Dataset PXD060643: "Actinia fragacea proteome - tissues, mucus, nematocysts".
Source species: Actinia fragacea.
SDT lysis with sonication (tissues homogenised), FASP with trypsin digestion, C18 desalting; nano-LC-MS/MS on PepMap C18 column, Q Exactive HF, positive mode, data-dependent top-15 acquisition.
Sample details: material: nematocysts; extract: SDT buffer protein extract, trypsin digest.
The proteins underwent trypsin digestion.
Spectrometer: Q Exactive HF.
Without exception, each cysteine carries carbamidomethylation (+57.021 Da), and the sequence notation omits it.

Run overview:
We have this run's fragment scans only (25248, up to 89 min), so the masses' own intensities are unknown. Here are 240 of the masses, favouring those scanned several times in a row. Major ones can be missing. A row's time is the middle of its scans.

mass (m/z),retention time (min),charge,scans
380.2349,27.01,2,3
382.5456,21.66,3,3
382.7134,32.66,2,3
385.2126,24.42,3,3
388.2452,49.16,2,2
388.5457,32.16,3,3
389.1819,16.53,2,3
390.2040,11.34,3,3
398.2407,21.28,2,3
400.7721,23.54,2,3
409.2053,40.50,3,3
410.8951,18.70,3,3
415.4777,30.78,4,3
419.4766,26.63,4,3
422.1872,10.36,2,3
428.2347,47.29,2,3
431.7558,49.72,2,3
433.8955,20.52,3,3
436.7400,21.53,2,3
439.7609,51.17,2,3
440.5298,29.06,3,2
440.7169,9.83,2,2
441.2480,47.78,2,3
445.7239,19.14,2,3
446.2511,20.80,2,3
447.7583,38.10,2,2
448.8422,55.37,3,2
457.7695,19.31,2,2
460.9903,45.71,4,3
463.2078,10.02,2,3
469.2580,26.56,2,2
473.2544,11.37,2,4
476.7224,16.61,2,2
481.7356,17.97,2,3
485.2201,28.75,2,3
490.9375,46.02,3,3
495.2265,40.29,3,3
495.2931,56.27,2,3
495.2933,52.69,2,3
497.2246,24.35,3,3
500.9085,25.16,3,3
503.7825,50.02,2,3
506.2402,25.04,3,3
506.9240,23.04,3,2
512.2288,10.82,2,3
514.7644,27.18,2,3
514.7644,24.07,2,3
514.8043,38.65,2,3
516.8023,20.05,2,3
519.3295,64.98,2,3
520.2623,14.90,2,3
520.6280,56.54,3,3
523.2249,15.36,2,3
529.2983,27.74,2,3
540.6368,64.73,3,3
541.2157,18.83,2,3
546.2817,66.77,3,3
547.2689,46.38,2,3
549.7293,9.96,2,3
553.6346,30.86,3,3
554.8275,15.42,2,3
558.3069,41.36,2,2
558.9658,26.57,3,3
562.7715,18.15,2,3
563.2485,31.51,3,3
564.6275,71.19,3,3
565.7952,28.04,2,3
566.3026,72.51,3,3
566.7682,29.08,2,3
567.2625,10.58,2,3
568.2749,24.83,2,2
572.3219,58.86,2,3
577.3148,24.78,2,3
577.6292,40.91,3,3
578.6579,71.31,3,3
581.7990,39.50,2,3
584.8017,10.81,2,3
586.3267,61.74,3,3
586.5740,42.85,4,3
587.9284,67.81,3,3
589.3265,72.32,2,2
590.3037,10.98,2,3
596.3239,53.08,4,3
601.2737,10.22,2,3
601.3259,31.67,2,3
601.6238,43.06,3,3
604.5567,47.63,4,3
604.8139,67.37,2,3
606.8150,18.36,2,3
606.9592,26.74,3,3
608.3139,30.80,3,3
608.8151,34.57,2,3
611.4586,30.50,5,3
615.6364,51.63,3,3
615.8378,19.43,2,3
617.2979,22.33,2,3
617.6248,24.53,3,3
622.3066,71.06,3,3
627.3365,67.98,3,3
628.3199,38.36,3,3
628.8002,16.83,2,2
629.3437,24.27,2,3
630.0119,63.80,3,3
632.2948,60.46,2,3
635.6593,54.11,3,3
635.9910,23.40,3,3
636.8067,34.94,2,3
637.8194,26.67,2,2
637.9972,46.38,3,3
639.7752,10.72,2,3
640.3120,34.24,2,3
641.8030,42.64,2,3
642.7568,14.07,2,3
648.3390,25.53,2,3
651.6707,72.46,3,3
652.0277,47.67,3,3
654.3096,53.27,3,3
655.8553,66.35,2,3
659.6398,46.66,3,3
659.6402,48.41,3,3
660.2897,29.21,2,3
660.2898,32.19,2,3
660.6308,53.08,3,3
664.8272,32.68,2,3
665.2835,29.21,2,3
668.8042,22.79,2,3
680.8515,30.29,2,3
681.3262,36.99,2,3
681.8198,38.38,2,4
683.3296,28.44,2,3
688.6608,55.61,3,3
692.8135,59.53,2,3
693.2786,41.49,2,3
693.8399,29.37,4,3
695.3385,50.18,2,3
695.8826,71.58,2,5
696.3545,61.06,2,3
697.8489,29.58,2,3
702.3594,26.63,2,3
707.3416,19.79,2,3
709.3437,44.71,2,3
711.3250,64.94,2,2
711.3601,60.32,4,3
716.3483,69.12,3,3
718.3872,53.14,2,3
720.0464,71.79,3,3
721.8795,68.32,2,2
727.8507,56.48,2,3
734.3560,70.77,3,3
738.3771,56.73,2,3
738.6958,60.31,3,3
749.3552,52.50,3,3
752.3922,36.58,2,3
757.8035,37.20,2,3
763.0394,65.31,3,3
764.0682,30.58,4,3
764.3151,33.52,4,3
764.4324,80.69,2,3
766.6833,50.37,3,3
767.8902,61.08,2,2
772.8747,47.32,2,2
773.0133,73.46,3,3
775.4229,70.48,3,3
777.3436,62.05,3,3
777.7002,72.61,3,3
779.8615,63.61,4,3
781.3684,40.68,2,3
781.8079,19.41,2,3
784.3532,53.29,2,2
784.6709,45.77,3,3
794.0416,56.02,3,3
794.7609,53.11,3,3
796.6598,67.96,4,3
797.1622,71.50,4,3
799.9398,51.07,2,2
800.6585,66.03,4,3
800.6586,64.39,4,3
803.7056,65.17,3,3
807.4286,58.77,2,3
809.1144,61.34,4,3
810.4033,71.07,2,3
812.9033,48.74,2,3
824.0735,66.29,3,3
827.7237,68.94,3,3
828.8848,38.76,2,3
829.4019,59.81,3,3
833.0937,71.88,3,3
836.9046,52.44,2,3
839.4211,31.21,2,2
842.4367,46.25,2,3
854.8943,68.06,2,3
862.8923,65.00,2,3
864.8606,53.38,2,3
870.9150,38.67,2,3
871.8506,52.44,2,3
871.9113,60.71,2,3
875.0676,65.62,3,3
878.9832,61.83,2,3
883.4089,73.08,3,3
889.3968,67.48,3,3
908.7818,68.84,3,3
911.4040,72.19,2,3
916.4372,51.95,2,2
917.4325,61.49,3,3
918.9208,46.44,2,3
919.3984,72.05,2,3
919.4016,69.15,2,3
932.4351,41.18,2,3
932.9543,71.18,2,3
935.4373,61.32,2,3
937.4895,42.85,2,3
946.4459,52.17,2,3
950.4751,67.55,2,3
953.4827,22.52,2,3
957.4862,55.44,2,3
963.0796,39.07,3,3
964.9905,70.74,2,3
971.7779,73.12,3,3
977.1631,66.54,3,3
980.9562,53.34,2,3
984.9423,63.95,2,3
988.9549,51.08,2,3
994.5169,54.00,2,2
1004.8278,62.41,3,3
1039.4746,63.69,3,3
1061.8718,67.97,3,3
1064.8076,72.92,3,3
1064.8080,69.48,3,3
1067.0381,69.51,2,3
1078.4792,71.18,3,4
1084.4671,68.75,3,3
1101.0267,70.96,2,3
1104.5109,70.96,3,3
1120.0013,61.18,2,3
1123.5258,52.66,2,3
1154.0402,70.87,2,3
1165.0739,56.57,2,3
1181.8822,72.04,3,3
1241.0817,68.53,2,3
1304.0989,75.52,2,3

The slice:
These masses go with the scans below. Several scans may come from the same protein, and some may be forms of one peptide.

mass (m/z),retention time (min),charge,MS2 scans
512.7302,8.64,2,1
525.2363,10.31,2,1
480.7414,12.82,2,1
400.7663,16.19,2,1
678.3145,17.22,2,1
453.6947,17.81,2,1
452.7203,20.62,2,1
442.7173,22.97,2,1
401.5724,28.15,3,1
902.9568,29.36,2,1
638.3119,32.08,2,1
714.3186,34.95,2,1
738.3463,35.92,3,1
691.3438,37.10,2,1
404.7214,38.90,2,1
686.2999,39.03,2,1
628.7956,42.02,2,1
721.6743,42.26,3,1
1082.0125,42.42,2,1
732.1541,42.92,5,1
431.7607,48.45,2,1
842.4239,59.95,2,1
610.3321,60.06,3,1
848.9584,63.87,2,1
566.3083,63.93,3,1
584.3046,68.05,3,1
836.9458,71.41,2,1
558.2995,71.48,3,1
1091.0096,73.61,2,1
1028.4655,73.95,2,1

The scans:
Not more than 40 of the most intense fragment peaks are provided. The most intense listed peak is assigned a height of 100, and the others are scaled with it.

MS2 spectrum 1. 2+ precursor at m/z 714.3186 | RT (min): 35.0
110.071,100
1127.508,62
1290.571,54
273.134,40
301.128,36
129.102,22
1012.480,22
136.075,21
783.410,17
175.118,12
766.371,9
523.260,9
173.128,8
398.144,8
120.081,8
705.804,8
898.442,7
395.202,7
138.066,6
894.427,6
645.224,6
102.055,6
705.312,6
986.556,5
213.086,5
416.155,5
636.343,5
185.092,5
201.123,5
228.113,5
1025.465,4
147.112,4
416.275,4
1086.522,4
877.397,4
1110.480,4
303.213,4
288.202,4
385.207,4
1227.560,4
Best match: HYDNDFIQGYR (confidence 0.99)
Assigned peaks: 110.071 Imm-H; 120.081 Imm-F; 136.075 Imm-Y; 175.118 y1; 273.134 a2; 301.128 b2; 395.202 y3; 398.144 b3-18; 416.155 b3; 523.260 y4; 636.343 y5; 645.224 b5; 705.312 precursor-18(2+); 705.804 precursor-17(2+); 783.410 y6; 898.442 y7; 1012.480 y8; 1110.480 y9-17; 1127.508 y9; 1290.571 y10

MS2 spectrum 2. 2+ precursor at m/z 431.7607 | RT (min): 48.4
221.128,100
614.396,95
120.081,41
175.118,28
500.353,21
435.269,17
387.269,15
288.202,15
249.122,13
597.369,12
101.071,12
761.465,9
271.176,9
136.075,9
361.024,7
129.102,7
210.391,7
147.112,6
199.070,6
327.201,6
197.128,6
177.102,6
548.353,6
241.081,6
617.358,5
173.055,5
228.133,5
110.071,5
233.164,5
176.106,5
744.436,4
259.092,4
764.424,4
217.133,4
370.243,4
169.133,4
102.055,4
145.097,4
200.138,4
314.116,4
Best match: TFNLVLR (confidence 0.99)
Assigned peaks: 120.081 Imm-F; 175.118 y1; 200.138 internal NL-28; 221.128 a2; 228.133 internal NL; 249.122 b2; 271.176 y2-17; 288.202 y2; 327.201 internal NLV; 370.243 y3-17; 387.269 y3; 500.353 y4; 597.369 y5-17; 614.396 y5; 744.436 y6-17; 761.465 y6

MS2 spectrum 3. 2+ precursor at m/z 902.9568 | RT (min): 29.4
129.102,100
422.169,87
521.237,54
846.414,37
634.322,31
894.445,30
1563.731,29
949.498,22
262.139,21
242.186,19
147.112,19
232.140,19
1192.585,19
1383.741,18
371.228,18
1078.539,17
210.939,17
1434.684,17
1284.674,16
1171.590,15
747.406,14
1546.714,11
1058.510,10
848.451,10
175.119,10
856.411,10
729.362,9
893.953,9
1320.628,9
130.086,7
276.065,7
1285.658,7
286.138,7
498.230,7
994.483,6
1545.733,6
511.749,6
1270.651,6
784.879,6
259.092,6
Best match: no reliable match

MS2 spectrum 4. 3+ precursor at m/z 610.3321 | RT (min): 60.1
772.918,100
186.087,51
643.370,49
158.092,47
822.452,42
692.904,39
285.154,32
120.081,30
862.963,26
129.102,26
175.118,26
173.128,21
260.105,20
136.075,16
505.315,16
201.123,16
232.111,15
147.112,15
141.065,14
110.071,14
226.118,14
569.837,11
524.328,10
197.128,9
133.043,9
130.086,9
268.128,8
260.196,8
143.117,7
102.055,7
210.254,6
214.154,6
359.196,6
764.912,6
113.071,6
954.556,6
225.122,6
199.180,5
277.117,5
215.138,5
Best match: NAVCVFELNAGIPLRR (confidence 0.90)
Assigned peaks: 102.055 Imm-E; 120.081 Imm-F; 133.043 Imm-C(cam); 158.092 a2; 175.118 y1; 186.087 b2; 232.111 internal VC-28; 260.105 internal VC; 268.128 b3-17; 277.117 internal FE; 285.154 b3; 505.315 y9(2+); 524.328 y4-17; 569.837 y10(2+); 643.370 y11(2+); 692.904 y12(2+); 772.918 y13(2+); 822.452 y14(2+)

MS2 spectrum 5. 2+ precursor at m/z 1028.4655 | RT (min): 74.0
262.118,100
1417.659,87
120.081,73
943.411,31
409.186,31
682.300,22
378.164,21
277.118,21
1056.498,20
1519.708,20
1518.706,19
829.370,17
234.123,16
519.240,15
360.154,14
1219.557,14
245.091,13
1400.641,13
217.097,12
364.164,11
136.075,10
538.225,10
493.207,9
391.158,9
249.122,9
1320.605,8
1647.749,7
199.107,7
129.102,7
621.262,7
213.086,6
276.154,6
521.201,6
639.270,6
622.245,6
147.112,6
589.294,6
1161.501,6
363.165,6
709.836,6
Best match: FNFETPTYLNFYNEEK (confidence 0.99)
Assigned peaks: 120.081 Imm-F; 129.102 y1-18; 136.075 Imm-Y; 147.112 y1; 199.107 internal TP; 234.123 a2; 245.091 b2-17; 249.122 internal FE-28; 262.118 b2; 276.154 y2; 277.118 internal FE; 360.154 internal FET-18; 378.164 internal FET; 391.158 internal NFE; 409.186 b3; 519.240 y4; 521.201 b4-17; 538.225 b4; 589.294 internal PTYLN; 621.262 b5-18; 622.245 b5-17; 639.270 b5; 682.300 y5; 829.370 y6; 943.411 y7; 1056.498 y8; 1219.557 y9; 1320.605 y10; 1400.641 y11-17; 1417.659 y11; 1518.706 y12; 1519.708 y12 13C; 1647.749 y13

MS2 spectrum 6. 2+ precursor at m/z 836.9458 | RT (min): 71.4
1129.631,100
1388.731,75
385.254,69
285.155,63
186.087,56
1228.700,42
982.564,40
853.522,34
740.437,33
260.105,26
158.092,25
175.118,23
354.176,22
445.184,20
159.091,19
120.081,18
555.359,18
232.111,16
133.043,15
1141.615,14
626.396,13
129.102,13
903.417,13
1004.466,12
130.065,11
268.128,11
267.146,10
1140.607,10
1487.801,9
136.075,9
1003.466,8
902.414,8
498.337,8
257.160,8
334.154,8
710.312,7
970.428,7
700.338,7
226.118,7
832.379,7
Compared with scan 4, the neutral mass is about 156.10 Da lighter. Shared peaks include that scan's b2, b3 and y1.
Best match: NAVCVFELNAGIPLR (confidence 0.99)
Assigned peaks: 120.081 Imm-F; 133.043 Imm-C(cam); 158.092 a2; 175.118 y1; 186.087 b2; 232.111 internal VC-28; 257.160 a3; 260.105 internal VC; 267.146 b3-18; 268.128 b3-17; 285.155 b3; 385.254 y3; 445.184 b4; 498.337 y4; 555.359 y5; 626.396 y6; 740.437 y7; 853.522 y8; 982.564 y9; 1129.631 y10; 1228.700 y11; 1388.731 y12; 1487.801 y13

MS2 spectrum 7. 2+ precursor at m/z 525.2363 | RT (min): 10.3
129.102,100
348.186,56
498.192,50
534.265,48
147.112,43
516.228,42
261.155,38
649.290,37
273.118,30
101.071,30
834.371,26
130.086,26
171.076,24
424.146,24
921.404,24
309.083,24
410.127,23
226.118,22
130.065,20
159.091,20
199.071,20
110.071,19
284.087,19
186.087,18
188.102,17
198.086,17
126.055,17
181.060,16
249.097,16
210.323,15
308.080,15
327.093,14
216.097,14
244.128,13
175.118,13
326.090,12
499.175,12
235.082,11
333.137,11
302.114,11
Best match: QSGQDWSNK (confidence 0.99)
Assigned peaks: 101.071 a1; 129.102 y1-18; 130.086 y1-17; 147.112 y1; 159.091 Imm-W; 186.087 internal GQ; 188.102 a2; 198.086 b2-18; 199.071 b2-17; 216.097 b2; 244.128 y2-17; 261.155 y2; 273.118 b3; 302.114 internal DW; 348.186 y3; 498.192 b5-18; 499.175 b5-17; 516.228 precursor-18(2+); 534.265 y4; 649.290 y5; 834.371 y7; 921.404 y8

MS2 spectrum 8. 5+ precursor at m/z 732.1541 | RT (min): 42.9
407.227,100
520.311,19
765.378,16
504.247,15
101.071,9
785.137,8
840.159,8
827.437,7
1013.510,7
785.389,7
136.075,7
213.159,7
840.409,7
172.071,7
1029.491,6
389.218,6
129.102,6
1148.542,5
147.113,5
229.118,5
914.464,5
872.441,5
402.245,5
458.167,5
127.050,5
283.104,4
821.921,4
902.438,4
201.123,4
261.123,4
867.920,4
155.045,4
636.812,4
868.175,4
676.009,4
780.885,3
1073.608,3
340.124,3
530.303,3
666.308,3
Best match: GNQGYGFNLHGDKNQPGQTISAVDKDSPAEQGGLR isolated at M+1 (confidence 0.45) / GNQGYGFNLHGDKN(deam)QPGQTISAVDKDSPAEQGGLR (confidence 0.20) / GNQGYGFN(deam)LHGDKNQPGQTISAVDKDSPAEQGGLR (confidence 0.15) / anything else (confidence 0.20)
Assigned peaks, assuming the first: 101.071 Imm-Q; 136.075 Imm-Y; 155.045 b2-17; 172.071 b2; 283.104 b3-17; 340.124 b4-17; 402.245 y4; 530.303 y5; 636.812 y12(2+); 676.009 y20(3+); 765.378 y15(2+); 821.921 y16(2+); 827.437 y8; 872.441 y17(2+); 902.438 y26(3+); 914.464 y9; 1013.510 y20(2+); 1029.491 y10

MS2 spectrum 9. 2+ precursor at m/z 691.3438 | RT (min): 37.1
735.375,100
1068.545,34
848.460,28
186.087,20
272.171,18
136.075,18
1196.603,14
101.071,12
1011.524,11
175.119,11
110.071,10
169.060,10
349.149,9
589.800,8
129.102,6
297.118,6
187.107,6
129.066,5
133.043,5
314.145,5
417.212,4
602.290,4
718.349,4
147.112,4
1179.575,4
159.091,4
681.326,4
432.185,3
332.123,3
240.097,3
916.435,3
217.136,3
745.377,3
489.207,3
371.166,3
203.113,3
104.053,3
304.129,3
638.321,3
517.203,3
Best match: GQQGYIPSNYVR (confidence 0.99)
Assigned peaks: 101.071 Imm-Q; 136.075 Imm-Y; 169.060 b2-17; 175.119 y1; 186.087 b2; 297.118 b3-17; 314.145 b3; 349.149 internal QGY; 371.166 b4; 517.203 b5-17; 589.800 y10-18(2+); 638.321 y5; 718.349 y6-17; 735.375 y6; 848.460 y7; 1011.524 y8; 1068.545 y9; 1179.575 y10-17; 1196.603 y10

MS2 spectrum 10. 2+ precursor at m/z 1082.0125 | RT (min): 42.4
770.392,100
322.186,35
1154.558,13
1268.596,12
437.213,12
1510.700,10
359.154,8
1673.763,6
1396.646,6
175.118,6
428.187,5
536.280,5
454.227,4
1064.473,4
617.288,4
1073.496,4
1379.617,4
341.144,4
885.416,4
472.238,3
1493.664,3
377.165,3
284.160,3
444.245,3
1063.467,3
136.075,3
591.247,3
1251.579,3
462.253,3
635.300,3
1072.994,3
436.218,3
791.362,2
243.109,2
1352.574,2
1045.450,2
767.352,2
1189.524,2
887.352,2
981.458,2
Best match: TSTSLYNQNAPTDPHVDFR (confidence 0.99)
Assigned peaks: 136.075 Imm-Y; 175.118 y1; 243.109 internal NQ; 322.186 y2; 359.154 b4-18; 377.165 b4; 428.187 internal NQNA; 437.213 y3; 472.238 b5-18; 536.280 y4; 635.300 b6-18; 767.352 b7; 770.392 y6; 885.416 y7; 1063.467 b10-17; 1072.994 precursor-18(2+); 1073.496 precursor-17(2+); 1154.558 y10; 1251.579 y11-17; 1268.596 y11; 1379.617 y12-17; 1396.646 y12; 1493.664 y13-17; 1510.700 y13; 1673.763 y14

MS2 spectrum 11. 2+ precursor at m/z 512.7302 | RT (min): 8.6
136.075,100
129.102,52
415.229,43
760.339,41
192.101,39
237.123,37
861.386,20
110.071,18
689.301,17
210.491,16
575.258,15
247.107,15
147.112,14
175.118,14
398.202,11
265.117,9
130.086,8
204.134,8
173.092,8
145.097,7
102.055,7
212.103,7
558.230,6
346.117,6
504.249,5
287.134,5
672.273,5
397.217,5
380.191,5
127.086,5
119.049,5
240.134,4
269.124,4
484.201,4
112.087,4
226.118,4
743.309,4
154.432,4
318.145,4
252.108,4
Best match: YTANCPNGK (confidence 0.99)
Assigned peaks: 129.102 y1-18; 130.086 y1-17; 136.075 Imm-Y; 145.097 internal TA-28; 147.112 y1; 173.092 internal TA; 204.134 y2; 212.103 internal PN; 237.123 a2; 247.107 b2-18; 265.117 b2; 269.124 internal PNG; 287.134 internal TAN; 318.145 b3-18; 346.117 internal ANC; 397.217 y4-18; 398.202 y4-17; 415.229 y4; 558.230 y5-17; 575.258 y5; 672.273 y6-17; 689.301 y6; 743.309 y7-17; 760.339 y7; 861.386 y8

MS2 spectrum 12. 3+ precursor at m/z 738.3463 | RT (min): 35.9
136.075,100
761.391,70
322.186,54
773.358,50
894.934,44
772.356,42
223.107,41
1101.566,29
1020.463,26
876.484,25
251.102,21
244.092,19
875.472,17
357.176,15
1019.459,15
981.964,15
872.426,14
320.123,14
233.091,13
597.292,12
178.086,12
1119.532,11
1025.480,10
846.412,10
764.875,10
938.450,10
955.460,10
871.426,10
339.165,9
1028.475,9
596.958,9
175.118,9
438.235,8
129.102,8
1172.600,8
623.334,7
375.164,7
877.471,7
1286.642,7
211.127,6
Best match: YSSSPYNQNAPKDPQVDFR (confidence 0.99)
Assigned peaks: 136.075 Imm-Y; 175.118 y1; 223.107 a2; 233.091 b2-18; 251.102 b2; 320.123 b3-18; 322.186 y2; 375.164 internal PYN; 438.235 internal PKDP; 761.391 y6; 764.875 y13(2+); 846.412 y14(2+); 894.934 y15(2+); 938.450 y16(2+); 981.964 y17(2+); 1025.480 y18(2+); 1101.566 y9; 1172.600 y10; 1286.642 y11

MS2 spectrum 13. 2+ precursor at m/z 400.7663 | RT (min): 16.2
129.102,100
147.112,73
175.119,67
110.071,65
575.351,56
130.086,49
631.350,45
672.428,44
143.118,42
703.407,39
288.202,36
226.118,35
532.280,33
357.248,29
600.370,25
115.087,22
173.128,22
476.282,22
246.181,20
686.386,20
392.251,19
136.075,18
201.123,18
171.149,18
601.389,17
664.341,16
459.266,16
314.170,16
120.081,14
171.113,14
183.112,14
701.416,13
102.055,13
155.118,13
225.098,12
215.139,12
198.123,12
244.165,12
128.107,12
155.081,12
Best match: KALELVK (confidence 0.95)
Assigned peaks: 102.055 Imm-E; 129.102 y1-18; 130.086 y1-17; 147.112 y1; 183.112 b2-17; 246.181 y2; 314.170 internal ALE; 392.251 precursor-17(2+); 601.389 y5; 672.428 y6

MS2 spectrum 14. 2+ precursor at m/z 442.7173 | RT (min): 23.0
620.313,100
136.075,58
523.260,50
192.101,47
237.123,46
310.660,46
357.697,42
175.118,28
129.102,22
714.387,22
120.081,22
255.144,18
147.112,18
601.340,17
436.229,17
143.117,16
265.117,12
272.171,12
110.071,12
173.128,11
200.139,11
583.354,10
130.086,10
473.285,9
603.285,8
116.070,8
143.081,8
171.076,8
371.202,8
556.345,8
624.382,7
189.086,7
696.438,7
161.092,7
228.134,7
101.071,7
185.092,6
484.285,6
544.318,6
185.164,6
Best match: YTPSFNR (confidence 0.99)
Assigned peaks: 120.081 Imm-F; 136.075 Imm-Y; 175.118 y1; 185.092 internal PS; 237.123 a2; 265.117 b2; 310.660 y5(2+); 436.229 y3; 523.260 y4; 603.285 y5-17; 620.313 y5

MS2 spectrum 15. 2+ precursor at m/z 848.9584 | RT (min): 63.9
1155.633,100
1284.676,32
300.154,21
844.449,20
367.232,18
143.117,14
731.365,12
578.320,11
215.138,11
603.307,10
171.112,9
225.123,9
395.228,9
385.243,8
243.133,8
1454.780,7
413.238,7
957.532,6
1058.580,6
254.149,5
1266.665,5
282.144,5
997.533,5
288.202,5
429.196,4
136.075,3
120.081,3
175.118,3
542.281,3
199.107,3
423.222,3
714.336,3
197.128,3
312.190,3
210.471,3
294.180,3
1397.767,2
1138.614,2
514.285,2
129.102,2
Best match: ELGIEPTIIQGEELR (confidence 0.99)
Assigned peaks: 143.117 internal LG-28; 171.112 internal LG; 175.118 y1; 199.107 internal PT; 215.138 a2; 225.123 b2-18; 243.133 b2; 282.144 b3-18; 288.202 y2; 294.180 internal PTI-18; 300.154 b3; 312.190 internal PTI; 385.243 a4; 395.228 b4-18; 413.238 b4; 429.196 internal GEEL; 514.285 a5; 542.281 b5; 578.320 y10(2+); 603.307 y5; 714.336 y6-17; 731.365 y6; 844.449 y7; 957.532 y8; 1058.580 y9; 1138.614 y10-17; 1155.633 y10; 1266.665 y11-18; 1284.676 y11; 1397.767 y12; 1454.780 y13

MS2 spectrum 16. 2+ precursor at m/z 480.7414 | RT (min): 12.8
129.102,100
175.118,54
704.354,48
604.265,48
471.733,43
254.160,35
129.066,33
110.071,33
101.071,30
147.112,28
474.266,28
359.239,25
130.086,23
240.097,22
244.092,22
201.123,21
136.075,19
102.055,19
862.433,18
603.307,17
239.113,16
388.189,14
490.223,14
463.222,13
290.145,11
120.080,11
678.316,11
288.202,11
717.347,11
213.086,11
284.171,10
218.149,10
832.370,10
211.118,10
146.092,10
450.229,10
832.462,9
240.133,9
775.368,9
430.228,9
Best match: QQTEDALR (confidence 0.99)
Assigned peaks: 101.071 a1; 102.055 Imm-E; 175.118 y1; 239.113 b2-18; 240.097 b2-17; 288.202 y2; 359.239 y3; 471.733 precursor-18(2+); 474.266 y4; 603.307 y5; 704.354 y6
Probable second peptide in the scan: GADINAEDR (2+), giving 129.066 b2; 244.092 b3; 290.145 y2; 490.223 y4; 604.265 y5; 717.347 y6; 832.370 y7

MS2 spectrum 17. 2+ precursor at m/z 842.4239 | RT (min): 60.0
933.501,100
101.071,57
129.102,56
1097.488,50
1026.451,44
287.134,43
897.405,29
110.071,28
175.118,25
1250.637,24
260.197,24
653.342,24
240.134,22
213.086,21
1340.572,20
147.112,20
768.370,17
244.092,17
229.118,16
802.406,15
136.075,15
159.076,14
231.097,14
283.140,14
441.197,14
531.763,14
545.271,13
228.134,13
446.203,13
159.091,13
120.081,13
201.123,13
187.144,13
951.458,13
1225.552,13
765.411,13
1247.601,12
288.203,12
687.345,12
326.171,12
Best match: TGQFGM(ox)IPANYVEKI (confidence 0.90)
Assigned peaks: 101.071 Imm-Q; 120.081 Imm-F; 136.075 Imm-Y; 159.076 b2; 260.197 y2; 283.140 internal PAN; 287.134 b3; 446.203 internal PANY; 545.271 internal PANYV; 687.345 b7-64; 765.411 y6; 933.501 y8; 1250.637 y11
Probable second peptide in the scan: ETLDQAEEDMYALR (2+), giving 175.118 y1; 231.097 b2; 288.203 y2; 653.342 y5; 768.370 y6; 897.405 y7; 1026.451 y8; 1097.488 y9; 1225.552 y10; 1340.572 y11

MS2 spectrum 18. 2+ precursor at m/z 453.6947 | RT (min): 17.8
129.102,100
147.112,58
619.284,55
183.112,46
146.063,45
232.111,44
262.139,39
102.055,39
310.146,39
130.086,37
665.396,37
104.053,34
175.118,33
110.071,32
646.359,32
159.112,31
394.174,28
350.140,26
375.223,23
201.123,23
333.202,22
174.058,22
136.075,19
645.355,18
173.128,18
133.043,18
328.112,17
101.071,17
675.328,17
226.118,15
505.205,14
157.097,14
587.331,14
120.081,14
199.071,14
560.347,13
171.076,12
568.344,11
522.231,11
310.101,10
Best match: (ac)-MNPQCSK (confidence 0.99)
Assigned peaks: 101.071 Imm-Q; 104.053 Imm-M; 129.102 y1-18; 130.086 y1-17; 133.043 Imm-C(cam); 146.063 a1; 147.112 y1; 174.058 b1; 310.146 y5(2+); 394.174 y3; 505.205 y4-17; 522.231 y4; 619.284 y5

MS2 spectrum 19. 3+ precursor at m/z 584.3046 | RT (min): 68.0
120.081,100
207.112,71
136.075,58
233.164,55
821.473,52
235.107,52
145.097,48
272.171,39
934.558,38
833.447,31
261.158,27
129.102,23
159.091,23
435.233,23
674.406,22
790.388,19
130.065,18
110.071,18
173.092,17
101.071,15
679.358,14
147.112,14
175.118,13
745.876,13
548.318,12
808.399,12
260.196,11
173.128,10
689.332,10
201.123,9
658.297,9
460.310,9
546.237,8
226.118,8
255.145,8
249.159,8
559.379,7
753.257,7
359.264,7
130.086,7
Best match: FLLMEFHPGAYLANK (confidence 0.90)
Assigned peaks: 110.071 Imm-H; 120.081 Imm-F; 129.102 y1-18; 130.086 y1-17; 136.075 Imm-Y; 147.112 y1; 226.118 internal PGA; 233.164 a2; 261.158 b2; 689.332 y12(2+); 745.876 b13(2+); 833.447 y8

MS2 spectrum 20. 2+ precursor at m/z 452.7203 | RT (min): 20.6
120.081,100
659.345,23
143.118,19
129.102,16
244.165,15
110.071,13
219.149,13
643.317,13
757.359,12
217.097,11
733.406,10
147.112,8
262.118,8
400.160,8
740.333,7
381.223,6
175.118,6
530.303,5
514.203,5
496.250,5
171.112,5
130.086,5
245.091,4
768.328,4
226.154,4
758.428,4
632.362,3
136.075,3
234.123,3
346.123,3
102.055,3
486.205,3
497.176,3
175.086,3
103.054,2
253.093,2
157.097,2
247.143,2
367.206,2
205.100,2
Best match: FNFDHPK (confidence 0.99)
Assigned peaks: 110.071 Imm-H; 120.081 Imm-F; 129.102 y1-18; 130.086 y1-17; 147.112 y1; 226.154 y2-18; 234.123 a2; 244.165 y2; 245.091 b2-17; 253.093 internal DH; 262.118 b2; 381.223 y3; 400.160 internal FDH; 496.250 y4; 514.203 internal NFDH; 643.317 y5; 740.333 y6-17; 757.359 y6

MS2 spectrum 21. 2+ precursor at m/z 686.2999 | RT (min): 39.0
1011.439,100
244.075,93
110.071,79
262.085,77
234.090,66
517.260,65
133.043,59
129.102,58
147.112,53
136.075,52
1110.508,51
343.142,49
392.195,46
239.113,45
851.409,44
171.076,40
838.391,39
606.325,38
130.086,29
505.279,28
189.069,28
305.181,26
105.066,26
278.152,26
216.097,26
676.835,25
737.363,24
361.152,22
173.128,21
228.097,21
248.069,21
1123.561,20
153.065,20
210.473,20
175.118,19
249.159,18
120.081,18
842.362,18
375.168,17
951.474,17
Best match: CTVCNMTLNMK (confidence 0.99)
Assigned peaks: 129.102 y1-18; 130.086 y1-17; 133.043 a1; 147.112 y1; 234.090 a2; 244.075 b2-18; 262.085 b2; 278.152 y2; 343.142 b3-18; 361.152 b3; 375.168 y3-17; 392.195 y3; 505.279 y4; 606.325 y5; 737.363 y6; 851.409 y7; 1011.439 y8; 1110.508 y9

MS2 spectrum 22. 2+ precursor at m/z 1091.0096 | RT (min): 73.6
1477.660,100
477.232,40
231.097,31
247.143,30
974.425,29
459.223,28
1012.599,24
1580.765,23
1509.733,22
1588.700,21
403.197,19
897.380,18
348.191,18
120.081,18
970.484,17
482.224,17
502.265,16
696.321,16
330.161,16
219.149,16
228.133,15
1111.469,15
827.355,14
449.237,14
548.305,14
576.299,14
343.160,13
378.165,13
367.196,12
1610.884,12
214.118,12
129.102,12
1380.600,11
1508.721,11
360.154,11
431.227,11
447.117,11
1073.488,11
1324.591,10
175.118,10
Best match: VFTEVQPGSYVFMDVDYGK (confidence 0.99)
Assigned peaks: 120.081 Imm-F; 129.102 y1-18; 219.149 a2; 228.133 internal VQ; 231.097 internal TE; 247.143 b2; 348.191 b3; 360.154 internal FTE-18; 367.196 y3; 378.165 internal FTE; 449.237 a4; 459.223 b4-18; 477.232 b4; 482.224 y4; 548.305 a5; 576.299 b5; 696.321 y6; 827.355 y7; 974.425 y8; 1073.488 y9; 1380.600 y12; 1477.660 y13; 1588.700 y14-17

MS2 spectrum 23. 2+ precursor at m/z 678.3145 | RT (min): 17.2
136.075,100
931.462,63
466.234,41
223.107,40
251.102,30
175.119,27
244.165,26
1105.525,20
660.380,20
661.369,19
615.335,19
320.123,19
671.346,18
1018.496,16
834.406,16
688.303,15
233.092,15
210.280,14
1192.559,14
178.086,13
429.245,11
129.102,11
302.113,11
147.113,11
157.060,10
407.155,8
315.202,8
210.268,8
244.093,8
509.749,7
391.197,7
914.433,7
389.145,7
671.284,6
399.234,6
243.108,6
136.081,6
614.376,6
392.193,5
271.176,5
Against scan 12, the neutral mass is about 857.40 Da lighter. Recurring here: scan 12's b2. Shifted by that mass, divided by the ion's charge: that scan's y9 to 244.165 (y2 here), y10 to 315.202 (y3 here), y11 to 429.245 (y4 here), y15(2+) to 466.234 (y8(2+) here), y16(2+) to 509.749 (y9(2+) here).
Best match: YSSSPYNQNAPK (confidence 0.99)
Assigned peaks: 129.102 y1-18; 136.075 Imm-Y; 147.113 y1; 223.107 a2; 233.092 b2-18; 243.108 internal NQ; 244.165 y2; 251.102 b2; 315.202 y3; 320.123 b3-18; 407.155 b4-18; 429.245 y4; 466.234 y8(2+); 509.749 y9(2+); 671.346 y6; 688.303 internal PYNQNA; 834.406 y7; 914.433 y8-17; 931.462 y8; 1018.496 y9; 1105.525 y10; 1192.559 y11

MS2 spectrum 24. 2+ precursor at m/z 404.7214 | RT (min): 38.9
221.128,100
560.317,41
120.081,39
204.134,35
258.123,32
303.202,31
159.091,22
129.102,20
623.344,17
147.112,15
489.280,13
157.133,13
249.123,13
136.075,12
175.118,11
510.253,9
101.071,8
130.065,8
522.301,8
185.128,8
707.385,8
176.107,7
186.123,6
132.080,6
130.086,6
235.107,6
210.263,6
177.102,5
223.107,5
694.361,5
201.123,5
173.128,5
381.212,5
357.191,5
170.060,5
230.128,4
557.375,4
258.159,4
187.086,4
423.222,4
Best match: TFAWVGK (confidence 0.99)
Assigned peaks: 120.081 Imm-F; 129.102 y1-18; 130.086 y1-17; 147.112 y1; 159.091 Imm-W; 186.123 y2-18; 204.134 y2; 221.128 a2; 230.128 internal AW-28; 249.123 b2; 258.123 internal AW; 303.202 y3; 357.191 internal AWV; 489.280 y4; 560.317 y5; 707.385 y6

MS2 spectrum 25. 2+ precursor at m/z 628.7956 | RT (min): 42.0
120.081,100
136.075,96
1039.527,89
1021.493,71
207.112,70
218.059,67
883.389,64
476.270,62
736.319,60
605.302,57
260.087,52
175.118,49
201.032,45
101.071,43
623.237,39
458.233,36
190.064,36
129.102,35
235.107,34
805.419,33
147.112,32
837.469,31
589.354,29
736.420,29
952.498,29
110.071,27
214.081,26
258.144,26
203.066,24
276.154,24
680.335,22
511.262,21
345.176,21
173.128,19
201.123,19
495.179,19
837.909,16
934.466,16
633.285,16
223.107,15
Best match: GCSDTFISIEK (confidence 0.99)
Assigned peaks: 120.081 Imm-F; 129.102 y1-18; 147.112 y1; 190.064 a2; 218.059 b2; 258.144 y2-18; 276.154 y2; 476.270 y4; 511.262 y9-18(2+); 589.354 y5; 736.420 y6; 837.469 y7; 952.498 y8; 1039.527 y9
Probable second peptide in the scan: SDGLFLQCCR (2+), giving 175.118 y1; 203.066 b2; 260.087 b3; 495.179 y3; 623.237 y4; 736.319 y5; 883.389 y6

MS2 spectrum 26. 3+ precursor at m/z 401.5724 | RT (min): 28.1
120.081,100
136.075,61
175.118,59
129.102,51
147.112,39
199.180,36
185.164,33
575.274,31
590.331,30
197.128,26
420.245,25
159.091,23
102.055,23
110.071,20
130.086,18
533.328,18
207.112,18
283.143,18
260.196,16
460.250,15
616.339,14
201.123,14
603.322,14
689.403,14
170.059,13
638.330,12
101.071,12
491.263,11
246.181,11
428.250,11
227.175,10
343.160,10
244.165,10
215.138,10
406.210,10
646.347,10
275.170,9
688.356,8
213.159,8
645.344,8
Best match: LKGEIELSSVK (confidence 0.90)
Assigned peaks: 102.055 Imm-E; 129.102 y1-18; 130.086 y1-17; 147.112 y1; 246.181 y2; 420.245 y4; 428.250 b4; 533.328 y5; 645.344 y6-17

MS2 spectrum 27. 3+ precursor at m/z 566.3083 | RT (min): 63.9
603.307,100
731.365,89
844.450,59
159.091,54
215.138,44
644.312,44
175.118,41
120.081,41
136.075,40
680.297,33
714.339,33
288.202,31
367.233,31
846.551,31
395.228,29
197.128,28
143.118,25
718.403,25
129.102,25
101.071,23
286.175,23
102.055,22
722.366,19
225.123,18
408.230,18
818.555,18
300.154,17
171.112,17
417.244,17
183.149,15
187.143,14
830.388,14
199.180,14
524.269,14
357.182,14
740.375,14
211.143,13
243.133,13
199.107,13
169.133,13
The same neutral mass as scan 15, in a different charge state and at about the same time. Recurring here: that scan's b2, b3, y1, y2, y5, y6 and y7.
Best match: ELGIEPTIIQGEELR (confidence 0.99)
Assigned peaks: 101.071 Imm-Q; 102.055 a1; 143.118 internal LG-28; 171.112 internal LG; 175.118 y1; 199.107 internal PT; 215.138 a2; 225.123 b2-18; 243.133 b2; 288.202 y2; 300.154 b3; 357.182 y6-18(2+); 395.228 b4-18; 417.244 y3; 524.269 b5-18; 603.307 y5; 714.339 y6-17; 722.366 b7-18; 731.365 y6; 740.375 b7; 844.450 y7

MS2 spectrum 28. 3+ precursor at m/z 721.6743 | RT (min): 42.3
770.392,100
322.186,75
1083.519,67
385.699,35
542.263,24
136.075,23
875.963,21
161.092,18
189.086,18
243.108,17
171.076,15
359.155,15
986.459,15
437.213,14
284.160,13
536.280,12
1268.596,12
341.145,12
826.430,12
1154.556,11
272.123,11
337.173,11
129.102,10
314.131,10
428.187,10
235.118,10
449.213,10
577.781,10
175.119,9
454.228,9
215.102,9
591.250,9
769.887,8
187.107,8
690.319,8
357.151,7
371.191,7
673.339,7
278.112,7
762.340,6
The same neutral mass as scan 10, in a different charge state and at about the same time. Recurring here: scan 10's y1, y2, y3, y4, y6, y10 and y11.
Best match: TSTSLYNQNAPTDPHVDFR (confidence 0.99)
Assigned peaks: 136.075 Imm-Y; 161.092 a2; 171.076 b2-18; 175.119 y1; 187.107 internal VD-28; 189.086 b2; 215.102 internal VD; 235.118 internal PH; 243.108 internal NQ; 272.123 b3-18; 278.112 internal YN; 314.131 internal PTD; 322.186 y2; 337.173 y5(2+); 357.151 internal NQN; 359.155 b4-18; 385.699 y6(2+); 428.187 internal NQNA; 437.213 y3; 449.213 internal DPHV; 536.280 y4; 542.263 y9(2+); 577.781 y10(2+); 673.339 y5; 690.319 y12-17(2+); 770.392 y6; 986.459 y8; 1083.519 y9; 1154.556 y10; 1268.596 y11

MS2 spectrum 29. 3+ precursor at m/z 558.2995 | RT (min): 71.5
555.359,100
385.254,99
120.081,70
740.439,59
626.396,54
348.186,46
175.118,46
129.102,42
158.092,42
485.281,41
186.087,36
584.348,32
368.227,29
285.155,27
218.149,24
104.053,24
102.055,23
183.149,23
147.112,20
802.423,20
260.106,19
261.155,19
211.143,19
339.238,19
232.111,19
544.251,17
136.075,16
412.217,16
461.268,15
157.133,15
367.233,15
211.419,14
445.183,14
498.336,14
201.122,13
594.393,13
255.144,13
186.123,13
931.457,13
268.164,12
Same neutral mass as scan 6, in a different charge state and at about the same time. Recurring here: that scan's b3, b4, y1, y3, y4, y5, y6 and y7.
Best match: NAVCVFELNAGIPLR (confidence 0.99)
Assigned peaks: 102.055 Imm-E; 120.081 Imm-F; 158.092 a2; 175.118 y1; 183.149 internal IP-28; 186.087 b2; 211.143 internal IP; 232.111 internal VC-28; 260.106 internal VC; 268.164 internal GIP; 285.155 b3; 368.227 y3-17; 385.254 y3; 445.183 b4; 498.336 y4; 544.251 b5; 555.359 y5; 626.396 y6; 740.439 y7

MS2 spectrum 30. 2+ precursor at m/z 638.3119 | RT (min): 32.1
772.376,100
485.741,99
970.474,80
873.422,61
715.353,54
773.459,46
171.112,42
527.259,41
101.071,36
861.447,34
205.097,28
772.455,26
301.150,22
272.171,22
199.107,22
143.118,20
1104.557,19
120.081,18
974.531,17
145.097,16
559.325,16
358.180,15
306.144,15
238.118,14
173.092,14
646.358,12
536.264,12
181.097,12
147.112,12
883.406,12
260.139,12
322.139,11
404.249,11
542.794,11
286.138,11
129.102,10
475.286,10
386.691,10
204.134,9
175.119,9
Best match: FGTPTGPSCVPR (confidence 0.99)
Assigned peaks: 120.081 Imm-F; 171.112 internal TP-28; 175.119 y1; 181.097 internal TP-18; 199.107 internal TP; 205.097 b2; 272.171 y2; 306.144 b3; 358.180 y6(2+); 386.691 y7(2+); 485.741 y9(2+); 527.259 y10-18(2+); 536.264 y10(2+); 715.353 y6; 772.376 y7; 873.422 y8; 970.474 y9

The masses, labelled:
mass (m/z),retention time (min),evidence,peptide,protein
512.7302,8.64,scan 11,YTANCPNGK,Integrin beta (A0A6P8I7I9)
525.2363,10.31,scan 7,QSGQDWSNK,Na(+)/H(+) exchange regulatory cofactor NHE-RF1-like (A0A6P8IG82)
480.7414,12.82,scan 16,QQTEDALR,Tyrosine-protein kinase (A0A6P8H119)
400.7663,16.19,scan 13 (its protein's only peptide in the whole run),KALELVK,Rho guanine nucleotide exchange factor 28-like isoform X1 (A0A6P8HRM7) (rests on one peptide)
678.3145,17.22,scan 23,YSSSPYNQNAPK,Amine oxidase (A0A6P8JAX2)
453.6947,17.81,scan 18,(ac)-MNPQCSK,LIM and SH3 domain protein Lasp-like (A0A6P8IDY0)
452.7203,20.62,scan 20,FNFDHPK,Amine oxidase (A0A6P8IS17)
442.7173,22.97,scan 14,YTPSFNR,Amine oxidase (A0A6P8IS17)
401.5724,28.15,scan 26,LKGEIELSSVK,Tyrosine-protein kinase (A0A6P8H119)
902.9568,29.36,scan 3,not assigned,-
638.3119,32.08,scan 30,FGTPTGPSCVPR,Amine oxidase (A0A6P8IS17)
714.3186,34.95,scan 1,HYDNDFIQGYR,Amine oxidase (A0A6P8IS17)
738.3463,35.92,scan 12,YSSSPYNQNAPKDPQVDFR,Amine oxidase (A0A6P8JAX2)
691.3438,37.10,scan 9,GQQGYIPSNYVR,Tyrosine-protein kinase (A0A6P8H119)
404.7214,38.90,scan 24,TFAWVGK,Probable aminopeptidase NPEPL1 (A0A6P8IY42)
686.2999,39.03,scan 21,CTVCNMTLNMK,LIM and SH3 domain protein Lasp-like (A0A6P8IDY0)
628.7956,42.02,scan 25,GCSDTFISIEK,Tyrosine-protein kinase (A0A6P8H119)
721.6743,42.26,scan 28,TSTSLYNQNAPTDPHVDFR,Amine oxidase (A0A6P8IS17)
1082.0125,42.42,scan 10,TSTSLYNQNAPTDPHVDFR,Amine oxidase (A0A6P8IS17)
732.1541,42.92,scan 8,GNQGYGFNLHGDKNQPGQTISAVDKDSPAEQGGLR isolated at M+1 (only a guess),"Na(+)/H(+) exchange regulatory cofactor NHE-RF1-like (A0A6P8IG82), if the peptide is right"
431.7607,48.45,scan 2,TFNLVLR,Probable aminopeptidase NPEPL1 (A0A6P8IY42)
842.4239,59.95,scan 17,TGQFGM(ox)IPANYVEKI,LIM and SH3 domain protein Lasp-like (A0A6P8IDY0)
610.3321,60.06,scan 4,NAVCVFELNAGIPLRR,Amine oxidase (A0A6P8IS17)
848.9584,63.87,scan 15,ELGIEPTIIQGEELR,Probable aminopeptidase NPEPL1 (A0A6P8IY42)
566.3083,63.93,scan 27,ELGIEPTIIQGEELR,Probable aminopeptidase NPEPL1 (A0A6P8IY42)
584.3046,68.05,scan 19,FLLMEFHPGAYLANK,Tyrosine-protein kinase (A0A6P8H119)
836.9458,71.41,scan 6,NAVCVFELNAGIPLR,Amine oxidase (A0A6P8IS17)
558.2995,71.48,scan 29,NAVCVFELNAGIPLR,Amine oxidase (A0A6P8IS17)
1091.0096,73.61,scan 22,VFTEVQPGSYVFMDVDYGK,Uncharacterized protein LOC116290248 (A0A6P8HKI2)
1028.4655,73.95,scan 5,FNFETPTYLNFYNEEK,Amine oxidase (A0A6P8JAX2)

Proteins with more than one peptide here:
- Scans 1, 4, 6, 10, 14, 20, 28, 29 and 30: 7 peptides of Amine oxidase (LOC116304360, A0A6P8IS17, Actinia tenebrosa). These scans cover residues 95-121, 253-259, 318-336 and 408-426 of its 437 residues.
- Scans 2, 15, 24 and 27: 3 peptides of Probable aminopeptidase NPEPL1 (LOC116306163, A0A6P8IY42, Actinia tenebrosa). These scans cover residues 51-57, 201-215 and 248-254 of its 503 residues.
- Scans 5, 12 and 23: 3 peptides of Amine oxidase (LOC116308554, A0A6P8JAX2, Actinia tenebrosa). These scans cover residues 235-250 and 300-318 of its 419 residues.
- Scans 9, 16, 19, 25 and 26: 5 peptides of Tyrosine-protein kinase (LOC116286656, A0A6P8H119, Actinia tenebrosa). These scans cover residues 57-67, 118-132, 145-155, 243-254 and 271-278 of its 637 residues.
- Scans 17, 18 and 21: 3 peptides of LIM and SH3 domain protein Lasp-like (LOC116300074, A0A6P8IDY0, Actinia tenebrosa). These scans cover residues 1-7, 32-42 and 226-240 of its 240 residues.